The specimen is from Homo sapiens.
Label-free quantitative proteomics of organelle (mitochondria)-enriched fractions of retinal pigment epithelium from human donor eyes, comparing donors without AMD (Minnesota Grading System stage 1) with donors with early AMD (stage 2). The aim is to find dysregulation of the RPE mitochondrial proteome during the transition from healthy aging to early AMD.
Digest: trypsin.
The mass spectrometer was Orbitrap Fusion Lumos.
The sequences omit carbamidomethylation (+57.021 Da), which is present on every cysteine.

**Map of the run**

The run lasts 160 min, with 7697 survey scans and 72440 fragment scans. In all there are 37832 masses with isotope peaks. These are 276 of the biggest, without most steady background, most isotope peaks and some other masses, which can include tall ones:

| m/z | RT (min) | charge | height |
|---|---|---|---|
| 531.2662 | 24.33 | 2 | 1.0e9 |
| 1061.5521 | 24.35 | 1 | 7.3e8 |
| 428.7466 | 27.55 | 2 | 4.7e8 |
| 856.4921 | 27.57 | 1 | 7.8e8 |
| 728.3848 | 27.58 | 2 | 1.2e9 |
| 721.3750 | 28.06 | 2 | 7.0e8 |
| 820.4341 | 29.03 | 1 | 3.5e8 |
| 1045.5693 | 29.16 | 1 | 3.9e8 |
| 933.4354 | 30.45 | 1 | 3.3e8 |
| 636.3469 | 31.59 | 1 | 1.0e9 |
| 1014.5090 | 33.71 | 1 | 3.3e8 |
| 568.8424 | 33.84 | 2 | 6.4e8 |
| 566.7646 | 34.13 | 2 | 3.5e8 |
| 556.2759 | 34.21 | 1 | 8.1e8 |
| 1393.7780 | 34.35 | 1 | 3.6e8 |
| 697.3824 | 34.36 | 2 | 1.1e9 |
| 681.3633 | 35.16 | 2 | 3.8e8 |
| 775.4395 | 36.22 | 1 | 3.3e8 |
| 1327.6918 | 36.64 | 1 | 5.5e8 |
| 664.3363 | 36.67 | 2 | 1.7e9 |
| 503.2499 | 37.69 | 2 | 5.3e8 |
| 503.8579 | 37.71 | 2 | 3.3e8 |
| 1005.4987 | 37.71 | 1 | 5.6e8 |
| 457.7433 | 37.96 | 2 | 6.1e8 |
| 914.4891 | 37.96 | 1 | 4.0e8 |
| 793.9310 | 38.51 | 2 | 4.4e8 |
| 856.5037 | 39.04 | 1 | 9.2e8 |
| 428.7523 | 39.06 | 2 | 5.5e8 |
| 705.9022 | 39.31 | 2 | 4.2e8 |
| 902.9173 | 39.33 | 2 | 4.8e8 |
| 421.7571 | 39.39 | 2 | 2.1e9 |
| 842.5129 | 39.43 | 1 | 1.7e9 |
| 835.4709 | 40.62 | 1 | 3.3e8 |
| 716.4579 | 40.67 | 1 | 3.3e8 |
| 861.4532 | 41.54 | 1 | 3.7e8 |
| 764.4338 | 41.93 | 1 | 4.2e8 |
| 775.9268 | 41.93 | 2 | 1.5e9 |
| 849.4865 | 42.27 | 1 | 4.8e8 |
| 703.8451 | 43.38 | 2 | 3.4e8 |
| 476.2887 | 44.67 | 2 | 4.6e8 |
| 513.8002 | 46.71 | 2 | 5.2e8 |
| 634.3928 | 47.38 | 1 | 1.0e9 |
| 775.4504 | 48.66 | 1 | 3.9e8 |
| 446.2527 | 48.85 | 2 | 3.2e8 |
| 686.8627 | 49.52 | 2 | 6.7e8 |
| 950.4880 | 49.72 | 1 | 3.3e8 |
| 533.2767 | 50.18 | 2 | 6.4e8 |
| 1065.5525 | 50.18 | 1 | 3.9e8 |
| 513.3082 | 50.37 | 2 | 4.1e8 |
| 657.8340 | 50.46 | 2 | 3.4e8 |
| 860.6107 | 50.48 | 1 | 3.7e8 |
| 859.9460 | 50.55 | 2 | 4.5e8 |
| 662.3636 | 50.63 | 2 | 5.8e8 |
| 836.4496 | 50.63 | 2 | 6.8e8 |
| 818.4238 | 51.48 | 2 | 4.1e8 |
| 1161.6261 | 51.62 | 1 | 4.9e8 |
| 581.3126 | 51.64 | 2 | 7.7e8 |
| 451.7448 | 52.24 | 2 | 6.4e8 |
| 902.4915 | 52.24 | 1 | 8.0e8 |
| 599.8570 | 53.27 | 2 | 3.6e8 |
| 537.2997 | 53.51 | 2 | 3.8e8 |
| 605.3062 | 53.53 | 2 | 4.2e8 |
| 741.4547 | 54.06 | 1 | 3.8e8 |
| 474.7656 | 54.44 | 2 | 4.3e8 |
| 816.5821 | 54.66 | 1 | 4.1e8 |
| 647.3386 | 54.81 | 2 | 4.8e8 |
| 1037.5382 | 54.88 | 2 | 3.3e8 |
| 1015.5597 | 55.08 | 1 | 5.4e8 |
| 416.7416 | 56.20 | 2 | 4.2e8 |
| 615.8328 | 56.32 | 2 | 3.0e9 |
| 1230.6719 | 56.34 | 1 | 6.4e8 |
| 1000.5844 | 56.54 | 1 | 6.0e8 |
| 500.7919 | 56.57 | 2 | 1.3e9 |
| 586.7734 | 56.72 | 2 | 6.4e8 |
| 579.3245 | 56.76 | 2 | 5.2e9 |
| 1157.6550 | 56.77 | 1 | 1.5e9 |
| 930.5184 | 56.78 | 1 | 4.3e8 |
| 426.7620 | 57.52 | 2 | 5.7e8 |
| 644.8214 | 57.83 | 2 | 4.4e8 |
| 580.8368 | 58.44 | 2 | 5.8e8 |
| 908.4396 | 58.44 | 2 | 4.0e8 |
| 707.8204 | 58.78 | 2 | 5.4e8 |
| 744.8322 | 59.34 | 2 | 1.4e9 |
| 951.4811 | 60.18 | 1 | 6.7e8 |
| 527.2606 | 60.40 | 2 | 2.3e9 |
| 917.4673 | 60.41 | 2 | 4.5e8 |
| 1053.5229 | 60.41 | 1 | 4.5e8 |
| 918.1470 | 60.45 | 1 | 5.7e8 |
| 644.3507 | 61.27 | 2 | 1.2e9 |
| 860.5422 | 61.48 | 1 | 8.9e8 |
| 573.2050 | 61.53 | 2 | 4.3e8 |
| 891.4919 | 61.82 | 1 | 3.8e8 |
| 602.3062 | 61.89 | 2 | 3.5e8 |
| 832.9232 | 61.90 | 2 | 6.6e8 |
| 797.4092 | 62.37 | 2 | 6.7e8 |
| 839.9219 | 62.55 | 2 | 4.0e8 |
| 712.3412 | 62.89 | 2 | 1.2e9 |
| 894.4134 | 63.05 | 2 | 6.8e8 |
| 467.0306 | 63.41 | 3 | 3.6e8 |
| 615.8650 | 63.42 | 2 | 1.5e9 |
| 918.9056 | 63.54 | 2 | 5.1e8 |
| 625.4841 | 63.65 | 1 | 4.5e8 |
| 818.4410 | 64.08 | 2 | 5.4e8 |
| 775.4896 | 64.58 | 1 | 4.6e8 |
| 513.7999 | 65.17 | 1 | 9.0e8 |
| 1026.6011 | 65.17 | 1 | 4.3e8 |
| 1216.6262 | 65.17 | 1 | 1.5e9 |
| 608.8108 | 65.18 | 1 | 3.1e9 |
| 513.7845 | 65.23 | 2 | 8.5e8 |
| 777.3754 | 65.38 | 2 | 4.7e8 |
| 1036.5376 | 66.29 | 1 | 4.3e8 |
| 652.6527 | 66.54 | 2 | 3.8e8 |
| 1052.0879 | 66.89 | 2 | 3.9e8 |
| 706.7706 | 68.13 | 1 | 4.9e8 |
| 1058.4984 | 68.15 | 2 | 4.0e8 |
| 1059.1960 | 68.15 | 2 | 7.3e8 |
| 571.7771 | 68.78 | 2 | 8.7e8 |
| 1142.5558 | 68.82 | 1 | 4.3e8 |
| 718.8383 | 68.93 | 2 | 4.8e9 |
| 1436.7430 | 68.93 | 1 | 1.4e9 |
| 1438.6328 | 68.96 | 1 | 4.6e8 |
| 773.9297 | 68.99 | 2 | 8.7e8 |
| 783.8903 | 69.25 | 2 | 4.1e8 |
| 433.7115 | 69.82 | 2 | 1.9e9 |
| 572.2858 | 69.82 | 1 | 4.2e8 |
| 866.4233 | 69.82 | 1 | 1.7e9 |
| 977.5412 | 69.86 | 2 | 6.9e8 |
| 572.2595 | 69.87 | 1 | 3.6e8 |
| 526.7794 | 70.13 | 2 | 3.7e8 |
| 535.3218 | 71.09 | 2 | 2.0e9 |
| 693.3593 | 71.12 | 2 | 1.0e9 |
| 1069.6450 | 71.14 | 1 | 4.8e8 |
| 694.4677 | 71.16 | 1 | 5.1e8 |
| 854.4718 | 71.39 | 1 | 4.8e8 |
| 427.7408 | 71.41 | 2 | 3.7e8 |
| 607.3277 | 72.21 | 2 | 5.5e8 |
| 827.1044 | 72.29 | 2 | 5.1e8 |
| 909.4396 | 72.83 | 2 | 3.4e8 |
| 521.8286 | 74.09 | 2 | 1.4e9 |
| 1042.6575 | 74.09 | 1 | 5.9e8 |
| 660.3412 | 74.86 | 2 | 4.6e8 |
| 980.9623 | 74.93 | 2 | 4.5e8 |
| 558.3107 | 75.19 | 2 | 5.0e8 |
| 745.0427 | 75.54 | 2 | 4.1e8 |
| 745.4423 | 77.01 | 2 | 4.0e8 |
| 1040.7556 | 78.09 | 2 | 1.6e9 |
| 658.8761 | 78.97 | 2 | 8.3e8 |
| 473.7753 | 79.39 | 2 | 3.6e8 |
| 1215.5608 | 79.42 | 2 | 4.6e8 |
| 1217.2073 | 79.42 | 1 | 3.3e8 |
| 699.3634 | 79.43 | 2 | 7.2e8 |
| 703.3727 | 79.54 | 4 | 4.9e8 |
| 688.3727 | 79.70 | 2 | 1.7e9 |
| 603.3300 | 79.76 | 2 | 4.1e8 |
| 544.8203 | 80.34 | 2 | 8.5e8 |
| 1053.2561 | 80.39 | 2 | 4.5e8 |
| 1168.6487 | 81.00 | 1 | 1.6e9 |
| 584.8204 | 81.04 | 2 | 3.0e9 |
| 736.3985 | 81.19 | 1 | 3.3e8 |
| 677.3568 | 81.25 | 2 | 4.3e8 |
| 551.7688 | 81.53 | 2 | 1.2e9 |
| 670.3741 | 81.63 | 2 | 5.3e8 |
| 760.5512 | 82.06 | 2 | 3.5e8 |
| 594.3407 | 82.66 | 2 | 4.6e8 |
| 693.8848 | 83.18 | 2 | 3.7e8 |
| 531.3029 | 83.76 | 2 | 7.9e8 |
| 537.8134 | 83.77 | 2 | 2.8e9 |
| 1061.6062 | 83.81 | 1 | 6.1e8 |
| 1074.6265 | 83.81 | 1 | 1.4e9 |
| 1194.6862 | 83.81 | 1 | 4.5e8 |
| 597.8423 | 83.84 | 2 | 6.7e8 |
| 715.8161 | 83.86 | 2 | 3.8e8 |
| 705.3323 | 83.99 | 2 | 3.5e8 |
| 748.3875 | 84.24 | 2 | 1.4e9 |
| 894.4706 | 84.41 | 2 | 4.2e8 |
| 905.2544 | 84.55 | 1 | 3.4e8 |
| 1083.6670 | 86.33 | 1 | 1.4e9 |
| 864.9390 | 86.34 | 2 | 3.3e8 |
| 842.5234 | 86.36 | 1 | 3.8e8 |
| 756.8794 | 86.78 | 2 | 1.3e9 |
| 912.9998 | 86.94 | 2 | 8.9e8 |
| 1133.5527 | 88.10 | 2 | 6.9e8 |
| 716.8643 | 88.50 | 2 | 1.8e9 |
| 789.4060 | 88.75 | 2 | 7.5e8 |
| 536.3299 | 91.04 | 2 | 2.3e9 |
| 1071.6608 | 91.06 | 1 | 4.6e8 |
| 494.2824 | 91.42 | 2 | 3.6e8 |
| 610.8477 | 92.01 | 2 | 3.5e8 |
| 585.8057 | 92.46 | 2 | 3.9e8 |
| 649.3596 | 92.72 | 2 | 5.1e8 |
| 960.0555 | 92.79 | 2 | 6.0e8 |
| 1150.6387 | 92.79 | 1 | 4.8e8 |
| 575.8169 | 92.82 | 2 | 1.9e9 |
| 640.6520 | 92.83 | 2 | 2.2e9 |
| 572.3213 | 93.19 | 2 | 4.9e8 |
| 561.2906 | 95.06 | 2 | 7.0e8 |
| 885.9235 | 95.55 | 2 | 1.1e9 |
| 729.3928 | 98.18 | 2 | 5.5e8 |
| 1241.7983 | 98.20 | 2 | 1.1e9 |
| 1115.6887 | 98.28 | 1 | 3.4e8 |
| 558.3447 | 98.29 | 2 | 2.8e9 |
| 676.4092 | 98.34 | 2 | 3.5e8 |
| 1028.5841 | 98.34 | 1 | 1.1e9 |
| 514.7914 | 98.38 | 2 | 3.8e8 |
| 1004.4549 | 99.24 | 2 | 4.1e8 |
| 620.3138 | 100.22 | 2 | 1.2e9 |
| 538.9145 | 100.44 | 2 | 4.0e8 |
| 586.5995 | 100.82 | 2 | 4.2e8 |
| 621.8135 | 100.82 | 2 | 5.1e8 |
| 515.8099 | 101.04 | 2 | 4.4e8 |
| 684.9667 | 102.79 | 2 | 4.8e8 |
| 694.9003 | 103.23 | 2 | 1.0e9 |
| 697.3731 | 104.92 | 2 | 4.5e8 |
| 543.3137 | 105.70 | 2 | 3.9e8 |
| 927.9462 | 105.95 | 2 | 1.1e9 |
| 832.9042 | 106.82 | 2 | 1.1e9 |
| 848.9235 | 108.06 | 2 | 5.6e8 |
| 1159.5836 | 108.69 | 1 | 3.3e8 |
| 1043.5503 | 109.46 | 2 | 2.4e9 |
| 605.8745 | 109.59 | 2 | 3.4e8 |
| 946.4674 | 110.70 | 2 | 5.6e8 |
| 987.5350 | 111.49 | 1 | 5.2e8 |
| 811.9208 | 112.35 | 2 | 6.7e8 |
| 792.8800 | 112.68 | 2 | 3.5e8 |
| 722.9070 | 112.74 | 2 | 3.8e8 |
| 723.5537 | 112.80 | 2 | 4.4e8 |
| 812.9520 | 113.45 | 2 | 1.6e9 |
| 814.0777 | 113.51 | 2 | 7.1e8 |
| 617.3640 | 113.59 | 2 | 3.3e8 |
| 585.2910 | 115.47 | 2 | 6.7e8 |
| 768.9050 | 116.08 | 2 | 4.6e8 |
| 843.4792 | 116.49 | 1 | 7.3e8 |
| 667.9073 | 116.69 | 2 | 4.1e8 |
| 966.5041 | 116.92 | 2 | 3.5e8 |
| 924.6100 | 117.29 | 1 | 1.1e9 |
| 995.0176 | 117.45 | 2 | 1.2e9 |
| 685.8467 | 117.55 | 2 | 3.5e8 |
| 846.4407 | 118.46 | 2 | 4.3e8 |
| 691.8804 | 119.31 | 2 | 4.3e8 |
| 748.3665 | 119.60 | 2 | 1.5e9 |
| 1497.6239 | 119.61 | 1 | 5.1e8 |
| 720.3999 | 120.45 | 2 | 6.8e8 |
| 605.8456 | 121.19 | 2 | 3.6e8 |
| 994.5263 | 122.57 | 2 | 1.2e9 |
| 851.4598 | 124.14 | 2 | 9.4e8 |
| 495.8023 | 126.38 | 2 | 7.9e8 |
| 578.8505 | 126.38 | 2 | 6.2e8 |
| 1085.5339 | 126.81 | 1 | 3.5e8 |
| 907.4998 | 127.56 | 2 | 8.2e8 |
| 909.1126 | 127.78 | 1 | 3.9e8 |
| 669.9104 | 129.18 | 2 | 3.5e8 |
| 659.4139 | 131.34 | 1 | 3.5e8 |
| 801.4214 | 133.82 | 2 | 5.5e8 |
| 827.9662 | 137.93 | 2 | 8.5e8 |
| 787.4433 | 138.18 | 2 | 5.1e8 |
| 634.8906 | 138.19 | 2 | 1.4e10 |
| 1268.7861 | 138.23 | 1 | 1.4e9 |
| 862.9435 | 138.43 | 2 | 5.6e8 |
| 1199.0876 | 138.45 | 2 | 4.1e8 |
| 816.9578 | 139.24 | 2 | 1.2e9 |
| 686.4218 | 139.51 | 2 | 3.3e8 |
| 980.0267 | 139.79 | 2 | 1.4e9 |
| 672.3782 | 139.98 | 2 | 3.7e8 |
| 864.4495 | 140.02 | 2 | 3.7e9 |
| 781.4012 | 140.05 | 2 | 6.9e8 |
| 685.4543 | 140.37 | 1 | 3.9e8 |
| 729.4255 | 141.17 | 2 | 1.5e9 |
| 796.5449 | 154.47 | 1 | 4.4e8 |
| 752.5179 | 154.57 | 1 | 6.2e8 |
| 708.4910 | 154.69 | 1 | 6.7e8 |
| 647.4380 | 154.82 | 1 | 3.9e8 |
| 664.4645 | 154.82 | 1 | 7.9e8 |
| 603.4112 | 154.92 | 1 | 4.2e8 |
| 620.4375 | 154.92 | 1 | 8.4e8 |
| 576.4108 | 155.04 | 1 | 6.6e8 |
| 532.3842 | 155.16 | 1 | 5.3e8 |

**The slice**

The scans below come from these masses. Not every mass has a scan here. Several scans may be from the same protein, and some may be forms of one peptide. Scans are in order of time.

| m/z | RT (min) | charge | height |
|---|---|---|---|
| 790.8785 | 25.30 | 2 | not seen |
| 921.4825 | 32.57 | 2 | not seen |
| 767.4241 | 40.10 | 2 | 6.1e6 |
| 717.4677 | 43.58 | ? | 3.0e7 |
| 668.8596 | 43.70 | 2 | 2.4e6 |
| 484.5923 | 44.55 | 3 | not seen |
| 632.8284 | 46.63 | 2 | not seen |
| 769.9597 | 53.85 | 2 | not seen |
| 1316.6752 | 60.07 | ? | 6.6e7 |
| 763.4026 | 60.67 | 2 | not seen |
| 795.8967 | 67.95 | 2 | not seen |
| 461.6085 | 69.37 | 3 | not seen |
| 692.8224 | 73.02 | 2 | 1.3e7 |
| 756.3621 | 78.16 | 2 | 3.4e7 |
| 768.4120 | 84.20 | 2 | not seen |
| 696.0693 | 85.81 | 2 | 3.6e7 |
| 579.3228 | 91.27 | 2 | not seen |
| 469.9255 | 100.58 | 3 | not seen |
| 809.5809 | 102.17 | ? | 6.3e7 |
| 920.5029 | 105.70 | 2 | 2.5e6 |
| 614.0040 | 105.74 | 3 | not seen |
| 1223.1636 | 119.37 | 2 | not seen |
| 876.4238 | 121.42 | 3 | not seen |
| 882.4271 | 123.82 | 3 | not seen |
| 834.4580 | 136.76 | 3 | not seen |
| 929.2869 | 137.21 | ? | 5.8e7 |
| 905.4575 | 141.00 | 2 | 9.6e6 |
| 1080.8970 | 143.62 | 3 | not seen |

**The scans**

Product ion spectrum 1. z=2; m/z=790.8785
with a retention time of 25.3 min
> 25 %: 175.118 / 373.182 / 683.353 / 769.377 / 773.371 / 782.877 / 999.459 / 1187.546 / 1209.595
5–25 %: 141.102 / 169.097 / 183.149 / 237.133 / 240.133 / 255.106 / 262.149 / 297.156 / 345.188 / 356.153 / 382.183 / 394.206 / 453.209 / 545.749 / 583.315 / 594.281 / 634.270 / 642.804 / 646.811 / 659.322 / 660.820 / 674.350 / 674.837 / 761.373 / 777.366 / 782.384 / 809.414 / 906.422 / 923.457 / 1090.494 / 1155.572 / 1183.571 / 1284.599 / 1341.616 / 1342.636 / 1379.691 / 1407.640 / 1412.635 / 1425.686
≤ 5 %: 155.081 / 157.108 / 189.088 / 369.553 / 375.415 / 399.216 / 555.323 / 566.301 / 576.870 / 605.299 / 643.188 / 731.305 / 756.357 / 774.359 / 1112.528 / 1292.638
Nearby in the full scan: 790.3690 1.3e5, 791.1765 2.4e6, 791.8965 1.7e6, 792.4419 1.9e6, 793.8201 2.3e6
Peptide candidates:
1) PAAGPPPSEGEESTVR | 99%
Identified fragments: a2+ at 141.102; y1-H2O+ at 157.108; b2+ at 169.097; y1+ at 175.118; b3+ at 240.133; b4+ at 297.156; b5+ at 394.206; y10++ at 545.749; y11++ at 594.281; y12++ at 642.804; y7+ at 777.366; y10+ at 1090.494; y11+ at 1187.546; y12+ at 1284.599; y13+ at 1341.616

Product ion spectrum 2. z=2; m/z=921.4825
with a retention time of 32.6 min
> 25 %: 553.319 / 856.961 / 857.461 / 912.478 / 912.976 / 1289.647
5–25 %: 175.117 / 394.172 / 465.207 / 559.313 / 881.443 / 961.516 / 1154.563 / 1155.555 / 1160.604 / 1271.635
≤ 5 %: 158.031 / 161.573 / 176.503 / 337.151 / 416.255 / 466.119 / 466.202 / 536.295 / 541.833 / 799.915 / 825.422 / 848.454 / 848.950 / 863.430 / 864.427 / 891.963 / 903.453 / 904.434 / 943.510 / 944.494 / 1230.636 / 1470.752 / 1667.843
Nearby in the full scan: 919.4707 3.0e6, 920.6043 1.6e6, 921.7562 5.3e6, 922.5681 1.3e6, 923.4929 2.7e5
Peptide candidates:
1) EPQGALERPPVDHGLAR | 90%
Identified fragments: y1+ at 175.117; b3-H2O+ at 337.151; b4-H2O+ at 394.172; y4+ at 416.255; b5-H2O+ at 465.207; y5-NH3+ at 536.295; y5+ at 553.319; y10++ at 559.313; y15-NH3++ at 799.915; b16-H2O++ at 825.422; y16-NH3++ at 848.454; y16-NH3++ iso1 at 848.950; y16++ at 856.961; y16++ iso1 at 857.461; b8-H2O+ at 863.430; b8-NH3+ at 864.427; b8+ at 881.443; p-H2O++ at 912.478; p-NH3++ at 912.976; y9-H2O+ at 943.510; y9-NH3+ at 944.494; y9+ at 961.516; b12-H2O+ at 1271.635; b12+ at 1289.647; b16+ at 1667.843

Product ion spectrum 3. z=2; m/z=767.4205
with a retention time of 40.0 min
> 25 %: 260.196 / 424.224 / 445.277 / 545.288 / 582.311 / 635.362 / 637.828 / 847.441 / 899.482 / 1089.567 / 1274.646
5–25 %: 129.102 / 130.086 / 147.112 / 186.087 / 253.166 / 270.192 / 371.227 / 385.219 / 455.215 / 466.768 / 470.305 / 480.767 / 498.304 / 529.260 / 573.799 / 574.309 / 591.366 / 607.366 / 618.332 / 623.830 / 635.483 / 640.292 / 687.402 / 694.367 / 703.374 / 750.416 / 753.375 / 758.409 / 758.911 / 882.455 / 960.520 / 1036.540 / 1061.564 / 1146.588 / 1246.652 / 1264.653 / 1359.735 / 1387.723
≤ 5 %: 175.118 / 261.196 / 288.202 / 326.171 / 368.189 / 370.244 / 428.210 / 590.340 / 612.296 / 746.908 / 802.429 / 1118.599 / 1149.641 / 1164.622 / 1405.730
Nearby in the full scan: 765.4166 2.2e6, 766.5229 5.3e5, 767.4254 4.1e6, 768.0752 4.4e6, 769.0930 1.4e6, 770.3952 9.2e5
Peptide candidates:
1) LRDLHPDLEGQLK | 99%
Identified fragments: y1-H2O+ at 129.102; y1-NH3+ at 130.086; y1+ at 147.112; internal GQ at 186.087; b2-NH3+ at 253.166; y2+ at 260.196; b2+ at 270.192; internal PDL at 326.171; b3-NH3+ at 368.189; y3-H2O+ at 370.244; y3-NH3+ at 371.227; b3+ at 385.219; b7++ at 424.224; internal LEGQ at 428.210; y4+ at 445.277; internal PDLE at 455.215; a4+ at 470.305; b8++ at 480.767; b4+ at 498.304; b9++ at 545.288; b10++ at 573.799; a5+ at 607.366; b5-NH3+ at 618.332; y11-H2O++ at 623.830; b5+ at 635.362; b11++ at 637.828; internal PDLEGQ at 640.292; y6+ at 687.402; b12++ at 694.367; p-H2O++ at 758.409; p-NH3++ at 758.911; y7+ at 802.429; b7+ at 847.441; y8-NH3+ at 882.455; y8+ at 899.482; b8+ at 960.520; y9+ at 1036.540; b9+ at 1089.567; a10+ at 1118.599; b10+ at 1146.588; a11+ at 1246.652; y11+ at 1264.653; b11+ at 1274.646; a12+ at 1359.735; b12+ at 1387.723

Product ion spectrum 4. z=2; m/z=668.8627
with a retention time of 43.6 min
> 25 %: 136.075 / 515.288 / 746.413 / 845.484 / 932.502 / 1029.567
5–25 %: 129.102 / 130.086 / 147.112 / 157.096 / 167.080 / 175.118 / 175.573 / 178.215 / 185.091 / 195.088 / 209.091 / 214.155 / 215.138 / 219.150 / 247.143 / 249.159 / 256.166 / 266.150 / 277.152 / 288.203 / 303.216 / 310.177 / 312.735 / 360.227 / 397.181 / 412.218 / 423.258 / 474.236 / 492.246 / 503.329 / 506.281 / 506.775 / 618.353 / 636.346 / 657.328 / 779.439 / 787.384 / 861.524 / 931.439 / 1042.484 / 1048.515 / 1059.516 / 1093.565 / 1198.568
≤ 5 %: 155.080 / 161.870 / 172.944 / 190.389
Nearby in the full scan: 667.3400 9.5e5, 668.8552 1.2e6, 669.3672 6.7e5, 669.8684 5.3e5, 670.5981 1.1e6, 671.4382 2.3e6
Peptide candidates:
1) [Gln->pyro-Glu]-QPVPSVQDTVRK | 99%
Identified fragments: y1-H2O+ at 129.102; y1-NH3+ at 130.086; y1+ at 147.112; internal PS-CO at 157.096; internal PS-H2O at 167.080; internal PS at 185.091; b2+ at 209.091; y2+ at 303.216; internal PSVQ at 412.218; b5-H2O+ at 474.236; b5+ at 492.246; y4+ at 503.329; y9-H2O++ at 506.281; y9-NH3++ at 506.775; y9++ at 515.288; y5+ at 618.353; y6+ at 746.413; y7+ at 845.484; y8+ at 932.502; y9+ at 1029.567

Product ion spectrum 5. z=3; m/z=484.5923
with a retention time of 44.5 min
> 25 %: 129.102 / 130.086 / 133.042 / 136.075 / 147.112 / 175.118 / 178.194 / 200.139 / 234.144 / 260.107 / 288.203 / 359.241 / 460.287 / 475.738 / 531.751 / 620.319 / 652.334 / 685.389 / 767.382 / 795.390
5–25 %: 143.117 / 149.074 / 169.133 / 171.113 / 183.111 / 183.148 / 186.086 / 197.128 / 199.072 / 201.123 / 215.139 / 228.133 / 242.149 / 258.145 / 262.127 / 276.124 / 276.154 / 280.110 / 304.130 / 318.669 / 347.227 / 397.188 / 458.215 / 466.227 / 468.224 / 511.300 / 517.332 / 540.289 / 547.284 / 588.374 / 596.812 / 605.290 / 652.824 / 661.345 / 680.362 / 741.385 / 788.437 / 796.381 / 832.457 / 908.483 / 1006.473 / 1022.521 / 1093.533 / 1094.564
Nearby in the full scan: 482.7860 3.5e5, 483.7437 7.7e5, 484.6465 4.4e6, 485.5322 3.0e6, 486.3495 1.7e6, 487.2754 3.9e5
Peptide candidates:
1) KVLQSEFCTAIR | 99%
Identified fragments: immonium C(cam) at 133.042; y1+ at 175.118; y2+ at 288.203; y3+ at 359.241; y4+ at 460.287; y5+ at 620.319; b6+ at 685.389; y6+ at 767.382; b7+ at 832.457; b9+ at 1093.533

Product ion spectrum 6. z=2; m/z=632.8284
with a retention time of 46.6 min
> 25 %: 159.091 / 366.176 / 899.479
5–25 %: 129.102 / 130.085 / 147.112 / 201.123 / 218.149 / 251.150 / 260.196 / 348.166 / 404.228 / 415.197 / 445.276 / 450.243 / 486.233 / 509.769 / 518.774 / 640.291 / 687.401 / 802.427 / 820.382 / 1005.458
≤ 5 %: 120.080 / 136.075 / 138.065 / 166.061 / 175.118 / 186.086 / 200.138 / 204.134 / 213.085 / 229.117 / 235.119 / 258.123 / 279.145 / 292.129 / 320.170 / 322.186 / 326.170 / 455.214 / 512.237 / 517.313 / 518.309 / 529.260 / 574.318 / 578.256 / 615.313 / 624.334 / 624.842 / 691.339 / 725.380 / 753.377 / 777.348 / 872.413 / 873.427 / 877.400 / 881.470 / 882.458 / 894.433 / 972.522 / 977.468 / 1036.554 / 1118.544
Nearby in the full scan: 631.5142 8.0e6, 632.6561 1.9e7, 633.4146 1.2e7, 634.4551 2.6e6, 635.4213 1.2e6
Against scan 3, this peptide measures about 269.18 Da lighter. The peaks in common include that scan's y1+, y2+, y4+, y6+, y7+ and y8+. Shifted by that mass: that scan's b4+ to 229.117 (b2+ here), b5+ to 366.176 (b3+ here), b7+ to 578.256 (b5+ here), b8+ to 691.339 (b6+ here), b9+ to 820.382 (b7+ here).
Peptide candidates:
1) DLHPDLEGQLK | 99%
Identified fragments: y1-H2O+ at 129.102; y1-NH3+ at 130.085; y1+ at 147.112; internal GQ at 186.086; a2+ at 201.123; internal PD at 213.085; b2+ at 229.117; internal HP at 235.119; internal LH at 251.150; y2+ at 260.196; internal PDL at 326.170; b3-H2O+ at 348.166; b3+ at 366.176; y4+ at 445.276; y8++ at 450.243; internal PDLE at 455.214; y9-H2O++ at 509.769; internal PDLEG at 512.237; y9++ at 518.774; y5+ at 574.318; b5+ at 578.256; internal PDLEGQ at 640.291; y6+ at 687.401; b6+ at 691.339; y7+ at 802.427; b7+ at 820.382; b8+ at 877.400; y8-H2O+ at 881.470; y8-NH3+ at 882.458; y8+ at 899.479; a9+ at 977.468; b9+ at 1005.458; b10+ at 1118.544

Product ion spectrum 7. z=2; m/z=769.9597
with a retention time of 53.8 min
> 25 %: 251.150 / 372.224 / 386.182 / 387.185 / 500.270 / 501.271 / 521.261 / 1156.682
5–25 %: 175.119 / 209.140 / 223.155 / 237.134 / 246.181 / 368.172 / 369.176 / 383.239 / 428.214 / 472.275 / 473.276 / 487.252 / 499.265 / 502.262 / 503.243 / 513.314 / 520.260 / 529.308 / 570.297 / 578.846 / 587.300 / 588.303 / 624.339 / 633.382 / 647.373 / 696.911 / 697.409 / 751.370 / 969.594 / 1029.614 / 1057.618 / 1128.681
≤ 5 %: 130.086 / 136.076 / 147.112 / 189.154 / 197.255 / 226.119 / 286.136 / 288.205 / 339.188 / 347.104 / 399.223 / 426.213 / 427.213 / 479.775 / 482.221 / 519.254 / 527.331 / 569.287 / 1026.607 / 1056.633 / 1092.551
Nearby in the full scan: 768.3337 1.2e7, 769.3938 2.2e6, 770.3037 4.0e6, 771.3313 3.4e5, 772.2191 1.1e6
Peptide candidates:
1) RKLDLFANVVHVK | 99%
Identified fragments: y1-NH3+ at 130.086; y1+ at 147.112; y2+ at 246.181; y3+ at 383.239; b8++ at 479.775; b4+ at 513.314; b9++ at 529.308; b10++ at 578.846; b11++ at 647.373; b12++ at 696.911; y9+ at 1026.607; a9+ at 1029.614; b9+ at 1057.618; a10+ at 1128.681; b10+ at 1156.682

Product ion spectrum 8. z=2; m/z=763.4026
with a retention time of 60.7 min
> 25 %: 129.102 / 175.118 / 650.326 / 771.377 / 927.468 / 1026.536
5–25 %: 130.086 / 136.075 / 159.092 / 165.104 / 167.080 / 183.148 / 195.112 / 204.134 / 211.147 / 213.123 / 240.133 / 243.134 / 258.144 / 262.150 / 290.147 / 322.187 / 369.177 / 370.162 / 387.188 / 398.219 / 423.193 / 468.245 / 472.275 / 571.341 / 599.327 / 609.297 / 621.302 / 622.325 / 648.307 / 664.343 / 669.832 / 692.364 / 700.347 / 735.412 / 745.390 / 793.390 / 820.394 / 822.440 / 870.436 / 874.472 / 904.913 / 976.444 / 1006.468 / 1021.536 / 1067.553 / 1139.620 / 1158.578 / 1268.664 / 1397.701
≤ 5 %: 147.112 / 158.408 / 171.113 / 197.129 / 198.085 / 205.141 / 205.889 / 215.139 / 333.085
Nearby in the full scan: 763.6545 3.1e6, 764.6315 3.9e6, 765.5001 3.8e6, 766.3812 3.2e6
Peptide candidates:
1) KEEIVGVATFYNR | 99%
Identified fragments: immonium Y at 136.075; internal VA at 171.113; y1+ at 175.118; internal EI-CO at 215.139; b2-H2O+ at 240.133; internal EI at 243.134; b2+ at 258.144; b3-H2O+ at 369.177; b3-NH3+ at 370.162; b3+ at 387.188; y5+ at 700.347; y6+ at 771.377; y7+ at 870.436; y8+ at 927.468; y9+ at 1026.536; y10+ at 1139.620; y11+ at 1268.664; y12+ at 1397.701

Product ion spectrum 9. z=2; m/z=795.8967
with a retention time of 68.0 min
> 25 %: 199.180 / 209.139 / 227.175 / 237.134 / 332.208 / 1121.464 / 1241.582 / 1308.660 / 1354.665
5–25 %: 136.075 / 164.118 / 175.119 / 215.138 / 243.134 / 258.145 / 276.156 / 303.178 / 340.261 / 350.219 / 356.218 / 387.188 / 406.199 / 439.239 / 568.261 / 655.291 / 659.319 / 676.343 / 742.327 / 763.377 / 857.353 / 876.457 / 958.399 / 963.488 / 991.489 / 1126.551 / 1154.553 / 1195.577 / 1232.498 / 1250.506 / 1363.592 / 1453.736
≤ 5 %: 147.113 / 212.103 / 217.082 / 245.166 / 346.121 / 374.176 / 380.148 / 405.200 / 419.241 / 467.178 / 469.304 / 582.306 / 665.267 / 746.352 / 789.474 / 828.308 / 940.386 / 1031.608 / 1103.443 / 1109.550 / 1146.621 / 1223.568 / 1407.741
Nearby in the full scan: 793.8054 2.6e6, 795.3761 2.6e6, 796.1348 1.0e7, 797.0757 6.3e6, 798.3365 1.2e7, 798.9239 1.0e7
Peptide candidates:
1) HVISYS[Formyl]LSPFEQR | 90%
Identified fragments: immonium Y at 136.075; y1+ at 175.119; a2+ at 209.139; b2+ at 237.134; y2+ at 303.178; b3-H2O+ at 332.208; b3+ at 350.219; b4-H2O+ at 419.241; b5-H2O+ at 582.306; y5-NH3+ at 659.319; y5+ at 676.343; y6-NH3+ at 746.352; y6+ at 763.377; y7+ at 876.457; y8+ at 991.489; y9+ at 1154.553; y10-H2O+ at 1223.568; y10+ at 1241.582; y11+ at 1354.665; y12+ at 1453.736

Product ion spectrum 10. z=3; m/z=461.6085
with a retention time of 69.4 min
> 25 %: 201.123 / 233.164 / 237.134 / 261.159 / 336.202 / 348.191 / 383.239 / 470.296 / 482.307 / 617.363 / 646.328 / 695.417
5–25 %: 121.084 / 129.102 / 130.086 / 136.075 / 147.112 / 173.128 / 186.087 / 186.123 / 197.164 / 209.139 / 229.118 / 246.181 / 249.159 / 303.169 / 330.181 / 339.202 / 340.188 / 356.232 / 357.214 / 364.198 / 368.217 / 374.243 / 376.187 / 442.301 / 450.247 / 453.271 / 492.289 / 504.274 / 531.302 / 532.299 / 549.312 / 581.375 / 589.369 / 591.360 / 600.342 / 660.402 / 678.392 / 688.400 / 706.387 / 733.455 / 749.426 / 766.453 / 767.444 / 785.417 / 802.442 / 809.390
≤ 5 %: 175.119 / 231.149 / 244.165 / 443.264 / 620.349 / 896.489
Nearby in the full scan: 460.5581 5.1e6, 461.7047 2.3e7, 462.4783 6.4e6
Against scan 7, this peptide measures about 156.10 Da lighter. Shared peaks include that scan's y1+, y2+ and y3+. Moved by the same mass: that scan's b4+ to 357.214 (b3+ here).
Peptide candidates:
1) KLDLFANVVHVK | 99%
Identified fragments: y1-H2O+ at 129.102; y1-NH3+ at 130.086; y1+ at 147.112; y2+ at 246.181; internal VVH at 336.202; b3-H2O+ at 339.202; b3-NH3+ at 340.188; b3+ at 357.214; internal DLF at 376.187; y3+ at 383.239; a4+ at 442.301; internal NVVH at 450.247; b4-NH3+ at 453.271; b4+ at 470.296; y4+ at 482.307; y5+ at 581.375; a5+ at 589.369; b5-NH3+ at 600.342; b5+ at 617.363; a6+ at 660.402; y6-NH3+ at 678.392; b6+ at 688.400; y6+ at 695.417; y7-NH3+ at 749.426; y7+ at 766.453; b7-NH3+ at 785.417; b7+ at 802.442; y8-NH3+ at 896.489

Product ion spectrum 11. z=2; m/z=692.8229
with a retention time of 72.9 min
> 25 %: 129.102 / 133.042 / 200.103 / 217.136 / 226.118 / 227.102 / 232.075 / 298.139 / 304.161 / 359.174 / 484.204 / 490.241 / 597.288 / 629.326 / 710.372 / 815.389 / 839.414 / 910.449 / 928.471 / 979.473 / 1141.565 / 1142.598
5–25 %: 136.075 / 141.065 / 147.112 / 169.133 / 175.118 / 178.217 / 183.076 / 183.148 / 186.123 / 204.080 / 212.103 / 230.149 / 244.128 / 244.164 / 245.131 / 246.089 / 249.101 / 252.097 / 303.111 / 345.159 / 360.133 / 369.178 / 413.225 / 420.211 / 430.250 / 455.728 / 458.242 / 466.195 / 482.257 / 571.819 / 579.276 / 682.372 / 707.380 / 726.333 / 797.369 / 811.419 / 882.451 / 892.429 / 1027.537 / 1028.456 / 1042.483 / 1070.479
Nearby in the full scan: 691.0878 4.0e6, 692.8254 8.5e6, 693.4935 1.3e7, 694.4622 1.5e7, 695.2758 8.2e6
Peptide candidates:
1) LPEAADLEACAQP | 98%
Identified fragments: immonium C(cam) at 133.042; a2+ at 183.148; y2-H2O+ at 226.118; y2-NH3+ at 227.102; y2+ at 244.128; y3-NH3+ at 298.139; internal ACA at 303.111; internal CAQ at 360.133; internal PEAA at 369.178; b5+ at 482.257; internal PEAAD at 484.204; b6-H2O+ at 579.276; b6+ at 597.288; a7+ at 682.372; b7+ at 710.372; a8+ at 811.419; b8+ at 839.414; a9+ at 882.451; b9-H2O+ at 892.429; b9+ at 910.449; a10+ at 1042.483; b10+ at 1070.479

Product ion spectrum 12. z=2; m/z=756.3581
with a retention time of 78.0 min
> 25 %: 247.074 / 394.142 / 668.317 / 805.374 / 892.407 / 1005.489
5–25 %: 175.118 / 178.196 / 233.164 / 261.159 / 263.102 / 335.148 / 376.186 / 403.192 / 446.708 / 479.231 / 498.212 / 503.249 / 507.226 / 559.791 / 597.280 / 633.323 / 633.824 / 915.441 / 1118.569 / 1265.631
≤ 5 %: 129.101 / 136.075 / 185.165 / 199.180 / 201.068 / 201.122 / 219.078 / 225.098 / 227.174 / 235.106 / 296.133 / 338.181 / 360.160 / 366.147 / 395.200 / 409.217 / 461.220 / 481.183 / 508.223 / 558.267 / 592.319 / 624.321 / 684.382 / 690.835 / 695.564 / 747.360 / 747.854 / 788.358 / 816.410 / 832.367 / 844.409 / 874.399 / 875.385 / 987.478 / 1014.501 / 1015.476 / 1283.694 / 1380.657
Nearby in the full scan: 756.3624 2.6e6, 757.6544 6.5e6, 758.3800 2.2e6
Peptide candidates:
1) MDFILSHAVYCR | 99%
Identified fragments: immonium Y at 136.075; y1+ at 175.118; internal IL-CO at 199.180; internal LS at 201.122; a2+ at 219.078; internal SH at 225.098; internal IL at 227.174; internal FI-CO at 233.164; internal DF-CO at 235.106; b2+ at 247.074; internal FI at 261.159; internal DF at 263.102; internal SHA at 296.133; y2+ at 335.148; internal LSH at 338.181; a3+ at 366.147; internal DFI at 376.186; b3+ at 394.142; internal SHAV at 395.200; y6++ at 403.192; internal LSHA at 409.217; y7++ at 446.708; a4+ at 479.231; y3-NH3+ at 481.183; y3+ at 498.212; y8++ at 503.249; b4+ at 507.226; y9++ at 559.791; y4+ at 597.280; y10-H2O++ at 624.321; y10++ at 633.323; y10++ iso1 at 633.824; y5+ at 668.317; y11++ at 690.835; p-H2O++ at 747.360; y6+ at 805.374; y7-H2O+ at 874.399; y7-NH3+ at 875.385; y7+ at 892.407; b8+ at 915.441; y8-H2O+ at 987.478; y8+ at 1005.489; b9+ at 1014.501; y9+ at 1118.569; y10+ at 1265.631; y11+ at 1380.657

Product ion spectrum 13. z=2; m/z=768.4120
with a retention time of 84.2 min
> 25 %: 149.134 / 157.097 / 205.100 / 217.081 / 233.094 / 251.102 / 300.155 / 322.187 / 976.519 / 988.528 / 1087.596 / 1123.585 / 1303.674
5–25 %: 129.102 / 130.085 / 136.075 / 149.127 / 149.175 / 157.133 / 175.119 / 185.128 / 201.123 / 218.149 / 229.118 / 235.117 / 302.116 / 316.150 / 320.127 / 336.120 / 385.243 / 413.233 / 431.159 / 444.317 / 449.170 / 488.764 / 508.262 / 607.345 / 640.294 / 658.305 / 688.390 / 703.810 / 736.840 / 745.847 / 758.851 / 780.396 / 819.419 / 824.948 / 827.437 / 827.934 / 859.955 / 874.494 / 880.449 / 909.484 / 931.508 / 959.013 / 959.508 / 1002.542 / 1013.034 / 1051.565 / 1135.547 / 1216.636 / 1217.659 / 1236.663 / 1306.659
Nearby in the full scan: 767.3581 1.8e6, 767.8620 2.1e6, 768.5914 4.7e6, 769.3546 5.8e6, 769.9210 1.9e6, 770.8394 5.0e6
Peptide candidates:
1) AIDIFPVTNKDFR | 99%
Identified fragments: a2+ at 157.133; y1+ at 175.119; b2+ at 185.128; b3+ at 300.155; y2+ at 322.187; a4+ at 385.243; b4+ at 413.233; y8++ at 488.764; y6+ at 780.396; y8+ at 976.519; y9+ at 1123.585; y10+ at 1236.663

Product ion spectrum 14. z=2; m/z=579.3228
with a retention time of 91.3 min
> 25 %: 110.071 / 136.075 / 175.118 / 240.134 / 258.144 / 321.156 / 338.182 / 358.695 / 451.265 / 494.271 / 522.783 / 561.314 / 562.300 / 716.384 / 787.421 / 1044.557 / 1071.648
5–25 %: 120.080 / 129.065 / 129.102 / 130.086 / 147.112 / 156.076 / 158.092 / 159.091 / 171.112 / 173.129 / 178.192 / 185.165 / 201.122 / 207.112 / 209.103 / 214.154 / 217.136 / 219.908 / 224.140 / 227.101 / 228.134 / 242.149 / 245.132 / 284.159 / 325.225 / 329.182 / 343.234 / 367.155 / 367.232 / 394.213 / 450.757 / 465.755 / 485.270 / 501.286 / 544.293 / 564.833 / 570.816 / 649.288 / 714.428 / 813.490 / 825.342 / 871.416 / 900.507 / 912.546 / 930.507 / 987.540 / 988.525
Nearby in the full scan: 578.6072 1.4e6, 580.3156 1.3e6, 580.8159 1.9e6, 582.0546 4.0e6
Peptide candidates:
1) LGSLAHQIYR | 99%
Identified fragments: immonium H at 110.071; immonium Y at 136.075; y1-NH3+ at 158.092; b2+ at 171.112; internal SL-CO at 173.129; y1+ at 175.118; internal SL at 201.122; internal AH at 209.103; internal QI-CO at 214.154; b3-H2O+ at 240.134; internal QI at 242.149; b3+ at 258.144; y2-NH3+ at 321.156; internal GSLA at 329.182; y2+ at 338.182; y5++ at 358.695; y6++ at 394.213; y7++ at 450.757; y3+ at 451.265; y8-H2O++ at 485.270; y8++ at 494.271; y9++ at 522.783; b6-H2O+ at 561.314; y4-NH3+ at 562.300; p-NH3++ at 570.816; y5+ at 716.384; y6+ at 787.421; y7+ at 900.507; y8+ at 987.540; y9+ at 1044.557

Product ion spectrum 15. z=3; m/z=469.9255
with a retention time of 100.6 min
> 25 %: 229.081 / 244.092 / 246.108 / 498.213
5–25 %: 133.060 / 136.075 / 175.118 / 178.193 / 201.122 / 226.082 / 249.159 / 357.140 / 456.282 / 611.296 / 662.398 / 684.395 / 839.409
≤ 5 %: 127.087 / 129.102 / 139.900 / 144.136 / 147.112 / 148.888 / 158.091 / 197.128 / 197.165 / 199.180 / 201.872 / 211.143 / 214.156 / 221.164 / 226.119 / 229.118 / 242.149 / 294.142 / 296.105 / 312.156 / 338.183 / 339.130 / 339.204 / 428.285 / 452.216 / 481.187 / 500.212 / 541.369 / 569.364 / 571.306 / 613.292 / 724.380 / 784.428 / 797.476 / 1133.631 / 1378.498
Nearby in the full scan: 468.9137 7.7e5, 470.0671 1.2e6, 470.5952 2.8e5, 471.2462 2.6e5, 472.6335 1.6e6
Peptide candidates:
1) KDVIIDLLCYR | 99%
Identified fragments: immonium Y at 136.075; y1-NH3+ at 158.091; y1+ at 175.118; b2-H2O+ at 226.119; y2+ at 338.183; a4+ at 428.285; b4+ at 456.282; y3-NH3+ at 481.187; y3+ at 498.213; a5+ at 541.369; b5+ at 569.364; y4+ at 611.296; b6+ at 684.395; y5+ at 724.380; b7+ at 797.476; y6+ at 839.409

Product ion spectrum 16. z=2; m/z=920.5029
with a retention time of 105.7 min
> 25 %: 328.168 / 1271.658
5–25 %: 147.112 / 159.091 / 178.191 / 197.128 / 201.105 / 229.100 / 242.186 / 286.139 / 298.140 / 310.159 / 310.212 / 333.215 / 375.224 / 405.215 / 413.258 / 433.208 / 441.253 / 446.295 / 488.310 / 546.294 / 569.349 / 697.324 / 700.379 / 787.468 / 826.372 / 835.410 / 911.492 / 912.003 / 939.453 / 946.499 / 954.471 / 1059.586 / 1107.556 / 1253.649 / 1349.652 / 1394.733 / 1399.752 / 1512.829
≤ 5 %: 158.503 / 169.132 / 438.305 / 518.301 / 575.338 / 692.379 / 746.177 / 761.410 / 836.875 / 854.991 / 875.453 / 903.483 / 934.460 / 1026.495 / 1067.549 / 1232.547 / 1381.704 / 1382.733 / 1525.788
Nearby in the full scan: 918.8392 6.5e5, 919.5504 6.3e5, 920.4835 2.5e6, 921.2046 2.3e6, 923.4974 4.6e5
Peptide candidates:
1) MPVIKPDIANWELSVK | 99%
Identified fragments: y1+ at 147.112; immonium W at 159.091; internal PV-CO at 169.132; internal PV at 197.128; a2+ at 201.105; b2+ at 229.100; internal IK at 242.186; b3-H2O+ at 310.159; internal PVI at 310.212; b3+ at 328.168; y3+ at 333.215; a4+ at 413.258; internal PVIK at 438.305; b4+ at 441.253; y4+ at 446.295; b5+ at 569.349; y5+ at 575.338; internal PDIANW at 697.324; y12++ at 700.379; y6+ at 761.410; y15++ at 854.991; y7+ at 875.453; p-H2O++ at 911.492; p-NH3++ at 912.003; y8+ at 946.499; y9+ at 1059.586; y11-H2O+ at 1253.649; y11+ at 1271.658; y12-NH3+ at 1382.733; b12+ at 1394.733; y12+ at 1399.752; y13+ at 1512.829

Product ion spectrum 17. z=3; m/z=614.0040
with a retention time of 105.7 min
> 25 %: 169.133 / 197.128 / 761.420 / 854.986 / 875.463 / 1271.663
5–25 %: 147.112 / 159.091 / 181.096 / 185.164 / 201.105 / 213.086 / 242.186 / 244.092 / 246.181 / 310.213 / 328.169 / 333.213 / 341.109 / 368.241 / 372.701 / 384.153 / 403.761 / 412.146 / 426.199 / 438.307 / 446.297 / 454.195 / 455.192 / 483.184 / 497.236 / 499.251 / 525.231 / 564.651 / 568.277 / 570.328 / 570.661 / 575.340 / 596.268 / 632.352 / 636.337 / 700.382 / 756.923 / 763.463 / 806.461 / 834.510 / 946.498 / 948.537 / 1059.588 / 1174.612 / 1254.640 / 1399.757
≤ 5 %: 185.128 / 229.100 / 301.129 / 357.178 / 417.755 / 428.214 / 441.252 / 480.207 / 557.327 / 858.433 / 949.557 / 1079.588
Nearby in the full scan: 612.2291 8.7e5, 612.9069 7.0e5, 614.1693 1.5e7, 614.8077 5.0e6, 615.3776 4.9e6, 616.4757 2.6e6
Same neutral mass as scan 16, in a different charge state and at about the same time. Shared peaks include scan 16's y6+, y7+, y8+, y9+, y11+, y12+, y12++ and y15++.
Peptide candidates:
1) MPVIKPDIANWELSVK | 99%
Identified fragments: y1+ at 147.112; immonium W at 159.091; internal PV-CO at 169.133; internal IA at 185.128; internal PV at 197.128; a2+ at 201.105; internal PD at 213.086; b2+ at 229.100; internal IK at 242.186; y2+ at 246.181; internal NW at 301.129; internal PVI at 310.213; b3+ at 328.169; y3+ at 333.213; y6-NH3++ at 372.701; internal PVIK at 438.307; b4+ at 441.252; y4+ at 446.297; y5-H2O+ at 557.327; y15+++ at 570.328; y15+++ iso1 at 570.661; y5+ at 575.340; y11++ at 636.337; y12++ at 700.382; y13++ at 756.923; y6+ at 761.420; y14++ at 806.461; y15++ at 854.986; y7-NH3+ at 858.433; y7+ at 875.463; y8+ at 946.498; y9+ at 1059.588; b10+ at 1079.588; y10+ at 1174.612; y11-NH3+ at 1254.640; y11+ at 1271.663; y12+ at 1399.757

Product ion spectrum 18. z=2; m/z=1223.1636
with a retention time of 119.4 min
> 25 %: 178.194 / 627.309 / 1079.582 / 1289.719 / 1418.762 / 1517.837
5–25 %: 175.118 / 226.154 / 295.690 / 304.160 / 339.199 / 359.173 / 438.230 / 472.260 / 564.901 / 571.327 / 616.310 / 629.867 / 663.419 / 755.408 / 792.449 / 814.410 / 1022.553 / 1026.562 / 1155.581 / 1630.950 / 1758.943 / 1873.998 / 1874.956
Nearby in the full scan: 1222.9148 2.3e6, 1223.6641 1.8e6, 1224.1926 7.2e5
Peptide candidates:
1) ARAPLPSAYVPPLSLPPCPRER via the M+1 peak | 60%
Identified fragments: y1+ at 175.118; y2+ at 304.160; y6+ at 814.410; b10+ at 1026.562; y12+ at 1418.762; y13+ at 1517.837; b16+ at 1630.950

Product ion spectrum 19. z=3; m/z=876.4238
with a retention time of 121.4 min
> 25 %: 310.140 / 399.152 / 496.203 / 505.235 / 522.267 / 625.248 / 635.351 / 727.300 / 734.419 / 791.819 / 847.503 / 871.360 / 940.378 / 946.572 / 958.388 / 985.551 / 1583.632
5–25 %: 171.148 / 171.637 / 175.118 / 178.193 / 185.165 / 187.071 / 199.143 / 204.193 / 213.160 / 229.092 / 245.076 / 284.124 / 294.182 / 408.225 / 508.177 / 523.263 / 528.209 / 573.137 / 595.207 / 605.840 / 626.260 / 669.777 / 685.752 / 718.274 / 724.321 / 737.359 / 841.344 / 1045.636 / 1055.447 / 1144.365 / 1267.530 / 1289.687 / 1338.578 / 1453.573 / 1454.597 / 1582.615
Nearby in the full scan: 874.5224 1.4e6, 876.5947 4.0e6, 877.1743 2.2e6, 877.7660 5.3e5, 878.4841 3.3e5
Peptide candidates:
1) IYSHD[Dehydrated]GTDSPPDADEVVIVLNNFK | 35%
2) IYSHDGTD[Dehydrated]SPPDADEVVIVLNNFK | 30%
3) IYSHDGT[Dehydrated]DSPPDADEVVIVLNNFK | 10%
4) IYS[Dehydrated]HDGTDSPPDADEVVIVLNNFK | 10%
Too few site-determining ions to place the modification firmly.
Identified fragments (top candidate): internal VV-CO at 171.148; internal VI-CO at 185.165; internal DA at 187.071; internal VV at 199.143; internal VI at 213.160; internal NN at 229.092; internal DE at 245.076; internal PDA at 284.124; y2+ at 294.182; internal PPD at 310.140; internal PDAD at 399.152; y3+ at 408.225; internal PPDAD at 496.203; y4-NH3+ at 505.235; y4+ at 522.267; b12-H2O++ at 625.248; y5+ at 635.351; b13++ at 669.777; b14++ at 727.300; y6+ at 734.419; b15++ at 791.819; b16++ at 841.344; y7+ at 847.503; b8+ at 871.360; b9-H2O+ at 940.378; y8+ at 946.572; b9+ at 958.388; y9+ at 1045.636; b10+ at 1055.447; b12+ at 1267.530; y11+ at 1289.687; b13+ at 1338.578; b14+ at 1453.573; b15+ at 1582.615; b15+ iso1 at 1583.632

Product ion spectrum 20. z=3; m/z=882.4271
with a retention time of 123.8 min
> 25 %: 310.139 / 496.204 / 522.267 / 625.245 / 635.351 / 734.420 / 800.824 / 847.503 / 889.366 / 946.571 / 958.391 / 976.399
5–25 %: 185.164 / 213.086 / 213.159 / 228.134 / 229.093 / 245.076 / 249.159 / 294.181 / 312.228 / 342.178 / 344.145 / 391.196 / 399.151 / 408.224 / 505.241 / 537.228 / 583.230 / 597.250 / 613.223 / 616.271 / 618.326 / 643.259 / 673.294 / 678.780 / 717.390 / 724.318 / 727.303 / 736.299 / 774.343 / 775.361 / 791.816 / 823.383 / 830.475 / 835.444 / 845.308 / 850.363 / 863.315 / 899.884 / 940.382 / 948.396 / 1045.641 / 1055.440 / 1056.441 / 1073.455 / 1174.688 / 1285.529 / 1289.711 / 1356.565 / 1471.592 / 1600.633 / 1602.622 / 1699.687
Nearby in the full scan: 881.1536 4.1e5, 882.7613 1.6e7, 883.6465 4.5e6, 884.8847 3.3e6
Peptide candidates:
1) IYSHDGTDSPPDADEVVIVLNNFK | 99%
Identified fragments: internal VI-CO at 185.164; internal PD at 213.086; internal VI at 213.159; internal LN at 228.134; internal NN at 229.093; internal DE at 245.076; a2+ at 249.159; y2+ at 294.181; internal PPD at 310.139; internal VVI at 312.228; internal LNN at 342.178; internal DEV at 344.145; y3-NH3+ at 391.196; internal PDAD at 399.151; y3+ at 408.224; internal PPDAD at 496.204; y4-NH3+ at 505.241; y4+ at 522.267; b10++ at 537.228; b5+ at 616.271; y5-NH3+ at 618.326; internal PPDADE at 625.245; y5+ at 635.351; b6+ at 673.294; b13++ at 678.780; y6-NH3+ at 717.390; b14-H2O++ at 727.303; y6+ at 734.420; b14++ at 736.299; b7+ at 774.343; b15-H2O++ at 791.816; b15++ at 800.824; y7-NH3+ at 830.475; y15++ at 835.444; y7+ at 847.503; b16++ at 850.363; b8+ at 889.366; b17++ at 899.884; y8+ at 946.571; b9-H2O+ at 958.391; b9+ at 976.399; y9+ at 1045.641; b10-H2O+ at 1055.440; b10-H2O+ iso1 at 1056.441; b10+ at 1073.455; y10+ at 1174.688; b12+ at 1285.529; y11+ at 1289.711; b13+ at 1356.565; b14+ at 1471.592; b15+ at 1600.633; b16+ at 1699.687

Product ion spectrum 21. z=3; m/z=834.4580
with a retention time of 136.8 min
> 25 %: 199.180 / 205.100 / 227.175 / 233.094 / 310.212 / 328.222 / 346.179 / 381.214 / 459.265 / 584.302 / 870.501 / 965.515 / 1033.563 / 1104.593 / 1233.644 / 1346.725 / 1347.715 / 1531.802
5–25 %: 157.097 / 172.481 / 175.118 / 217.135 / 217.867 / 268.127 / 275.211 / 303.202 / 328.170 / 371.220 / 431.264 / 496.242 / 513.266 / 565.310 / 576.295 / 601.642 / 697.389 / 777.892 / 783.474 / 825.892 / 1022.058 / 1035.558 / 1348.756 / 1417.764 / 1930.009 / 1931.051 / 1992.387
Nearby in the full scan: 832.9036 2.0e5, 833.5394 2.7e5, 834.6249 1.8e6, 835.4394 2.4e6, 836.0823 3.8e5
Peptide candidates:
1) IITMLPTSINAIEAYSGAN[Ammonia-loss]GILKK | 70%
Identified fragments: a2+ at 199.180; internal TM-CO at 205.100; b2+ at 227.175; internal TM at 233.094; internal N[Ammonia-loss]GI at 268.127; b3-H2O+ at 310.212; internal ITM-H2O at 328.170; b3+ at 328.222; internal ITM at 346.179; internal N[Ammonia-loss]GIL at 381.214; a4+ at 431.264; b4+ at 459.265; internal PTSIN at 513.266; internal PTSINA at 584.302; y8+ at 783.474; y9+ at 870.501; y19++ at 965.515; y20++ at 1022.058; y10+ at 1033.563; y11+ at 1104.593; y12+ at 1233.644; y13+ at 1346.725; y14+ at 1417.764; y15+ at 1531.802; y19+ at 1930.009

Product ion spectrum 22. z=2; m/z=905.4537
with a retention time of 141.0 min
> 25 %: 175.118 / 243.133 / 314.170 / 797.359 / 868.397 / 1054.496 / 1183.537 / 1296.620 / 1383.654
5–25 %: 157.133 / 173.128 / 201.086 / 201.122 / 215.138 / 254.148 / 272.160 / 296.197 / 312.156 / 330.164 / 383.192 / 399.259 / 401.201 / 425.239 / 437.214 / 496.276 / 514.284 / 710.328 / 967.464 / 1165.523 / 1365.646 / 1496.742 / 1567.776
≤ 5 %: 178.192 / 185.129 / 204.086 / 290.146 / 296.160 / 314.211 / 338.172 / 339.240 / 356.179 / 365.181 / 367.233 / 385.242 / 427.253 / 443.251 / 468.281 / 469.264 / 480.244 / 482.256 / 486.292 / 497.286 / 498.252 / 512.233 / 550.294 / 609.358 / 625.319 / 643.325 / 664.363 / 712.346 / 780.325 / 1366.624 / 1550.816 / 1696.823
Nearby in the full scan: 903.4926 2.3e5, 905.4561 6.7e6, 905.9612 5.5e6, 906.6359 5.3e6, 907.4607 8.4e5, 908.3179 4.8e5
Peptide candidates:
1) IEALSIESVASCLFDR | 99%
Identified fragments: internal AL-CO at 157.133; internal LS-CO at 173.128; y1+ at 175.118; internal AL at 185.129; internal EA at 201.086; internal LS at 201.122; a2+ at 215.138; b2+ at 243.133; internal ALS-H2O at 254.148; internal ALS at 272.160; y2+ at 290.146; b3-H2O+ at 296.160; internal SIE-H2O at 312.156; b3+ at 314.170; internal SIE at 330.164; internal ALSI at 385.242; a4+ at 399.259; internal EALS at 401.201; b4+ at 427.253; y3+ at 437.214; internal LSIE at 443.251; a5+ at 486.292; b5-H2O+ at 496.276; b5+ at 514.284; y4+ at 550.294; b6-H2O+ at 609.358; y5+ at 710.328; y6+ at 797.359; y7+ at 868.397; y8+ at 967.464; y9+ at 1054.496; y10-H2O+ at 1165.523; y10+ at 1183.537; y11+ at 1296.620; y12-H2O+ at 1365.646; y12-NH3+ at 1366.624; y12+ at 1383.654; y13+ at 1496.742; y14+ at 1567.776; y15+ at 1696.823

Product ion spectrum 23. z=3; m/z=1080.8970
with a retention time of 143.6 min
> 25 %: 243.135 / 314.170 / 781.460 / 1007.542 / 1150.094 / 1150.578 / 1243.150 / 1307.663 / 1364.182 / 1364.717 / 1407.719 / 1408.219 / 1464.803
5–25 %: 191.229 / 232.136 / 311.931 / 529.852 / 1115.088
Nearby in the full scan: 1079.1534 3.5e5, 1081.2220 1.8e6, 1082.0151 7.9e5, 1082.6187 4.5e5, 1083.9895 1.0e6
Peptide candidates:
1) IEALSIESVASCLFDRLELSPEPEGPLLR | 90%
Identified fragments: b2+ at 243.135; b3+ at 314.170; y7+ at 781.460; y9+ at 1007.542; y20++ at 1150.094; y22++ at 1243.150; y23++ at 1307.663; y24++ at 1364.182; y25++ at 1407.719; y25++ iso1 at 1408.219

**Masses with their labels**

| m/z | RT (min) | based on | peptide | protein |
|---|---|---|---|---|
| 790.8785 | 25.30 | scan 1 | PAAGPPPSEGEESTVR | PRKCB |
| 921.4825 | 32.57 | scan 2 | EPQGALERPPVDHGLAR | DHTKD1 |
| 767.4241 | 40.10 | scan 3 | LRDLHPDLEGQLK | UGGT1 |
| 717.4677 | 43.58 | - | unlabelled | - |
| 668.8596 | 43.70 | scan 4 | [Gln->pyro-Glu]-QPVPSVQDTVRK | CPT1C |
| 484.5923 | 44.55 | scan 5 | KVLQSEFCTAIR | LIN7A |
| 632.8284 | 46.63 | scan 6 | DLHPDLEGQLK | UGGT1 |
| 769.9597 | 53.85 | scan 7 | RKLDLFANVVHVK | IDH3B |
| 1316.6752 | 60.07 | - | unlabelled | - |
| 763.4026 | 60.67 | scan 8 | KEEIVGVATFYNR | PDE6A (or a close relative) |
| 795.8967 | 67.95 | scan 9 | HVISYS[Formyl]LSPFEQR | UQCRQ |
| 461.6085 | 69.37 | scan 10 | KLDLFANVVHVK | IDH3B |
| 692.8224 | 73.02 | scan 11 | LPEAADLEACAQP | MFRP |
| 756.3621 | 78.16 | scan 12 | MDFILSHAVYCR | UGGT1 |
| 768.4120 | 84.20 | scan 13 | AIDIFPVTNKDFR | SUMF2 |
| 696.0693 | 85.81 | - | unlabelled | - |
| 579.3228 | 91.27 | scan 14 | LGSLAHQIYR | HIBADH |
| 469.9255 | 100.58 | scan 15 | KDVIIDLLCYR | DHTKD1 |
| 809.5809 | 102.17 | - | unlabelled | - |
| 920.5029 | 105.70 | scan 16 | MPVIKPDIANWELSVK | PCCA |
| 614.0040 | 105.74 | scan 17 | MPVIKPDIANWELSVK | PCCA |
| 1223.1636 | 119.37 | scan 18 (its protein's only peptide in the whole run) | ARAPLPSAYVPPLSLPPCPRER via the M+1 peak (uncertain) | HMGN2P46, if the peptide is right (rests on one peptide) |
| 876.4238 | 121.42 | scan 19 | IYSHD[Dehydrated]GTDSPPDADEVVIVLNNFK (site uncertain) | UGGT1 |
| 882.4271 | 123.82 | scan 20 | IYSHDGTDSPPDADEVVIVLNNFK | UGGT1 |
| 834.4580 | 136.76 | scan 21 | IITMLPTSINAIEAYSGAN[Ammonia-loss]GILKK (uncertain) | HIBADH, if the peptide is right |
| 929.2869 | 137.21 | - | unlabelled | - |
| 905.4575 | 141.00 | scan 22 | IEALSIESVASCLFDR | MFRP |
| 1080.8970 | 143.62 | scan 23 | IEALSIESVASCLFDRLELSPEPEGPLLR | MFRP |

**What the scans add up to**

- Scans 2 and 15: 2 peptides of 2-oxoadipate dehydrogenase complex component E1 (DHTKD1, Q96HY7). These scans cover residues 42-58 and 421-431 of its 919 residues.
- Scans 3, 6, 12, 19 and 20: 4 peptides of UDP-glucose:glycoprotein glucosyltransferase 1 (UGGT1, Q9NYU2). These scans cover residues 290-302, 870-881 and 1178-1201 of its 1555 residues.
- Scans 7 and 10: 2 peptides of Isocitrate dehydrogenase [NAD] subunit beta, mitochondrial (IDH3B, O43837). These scans cover residues 134-146 of its 385 residues.
- Scans 11, 22 and 23: 3 peptides of Membrane frizzled-related protein (MFRP, Q9BY79). These scans cover residues 186-214 and 567-579 of its 579 residues.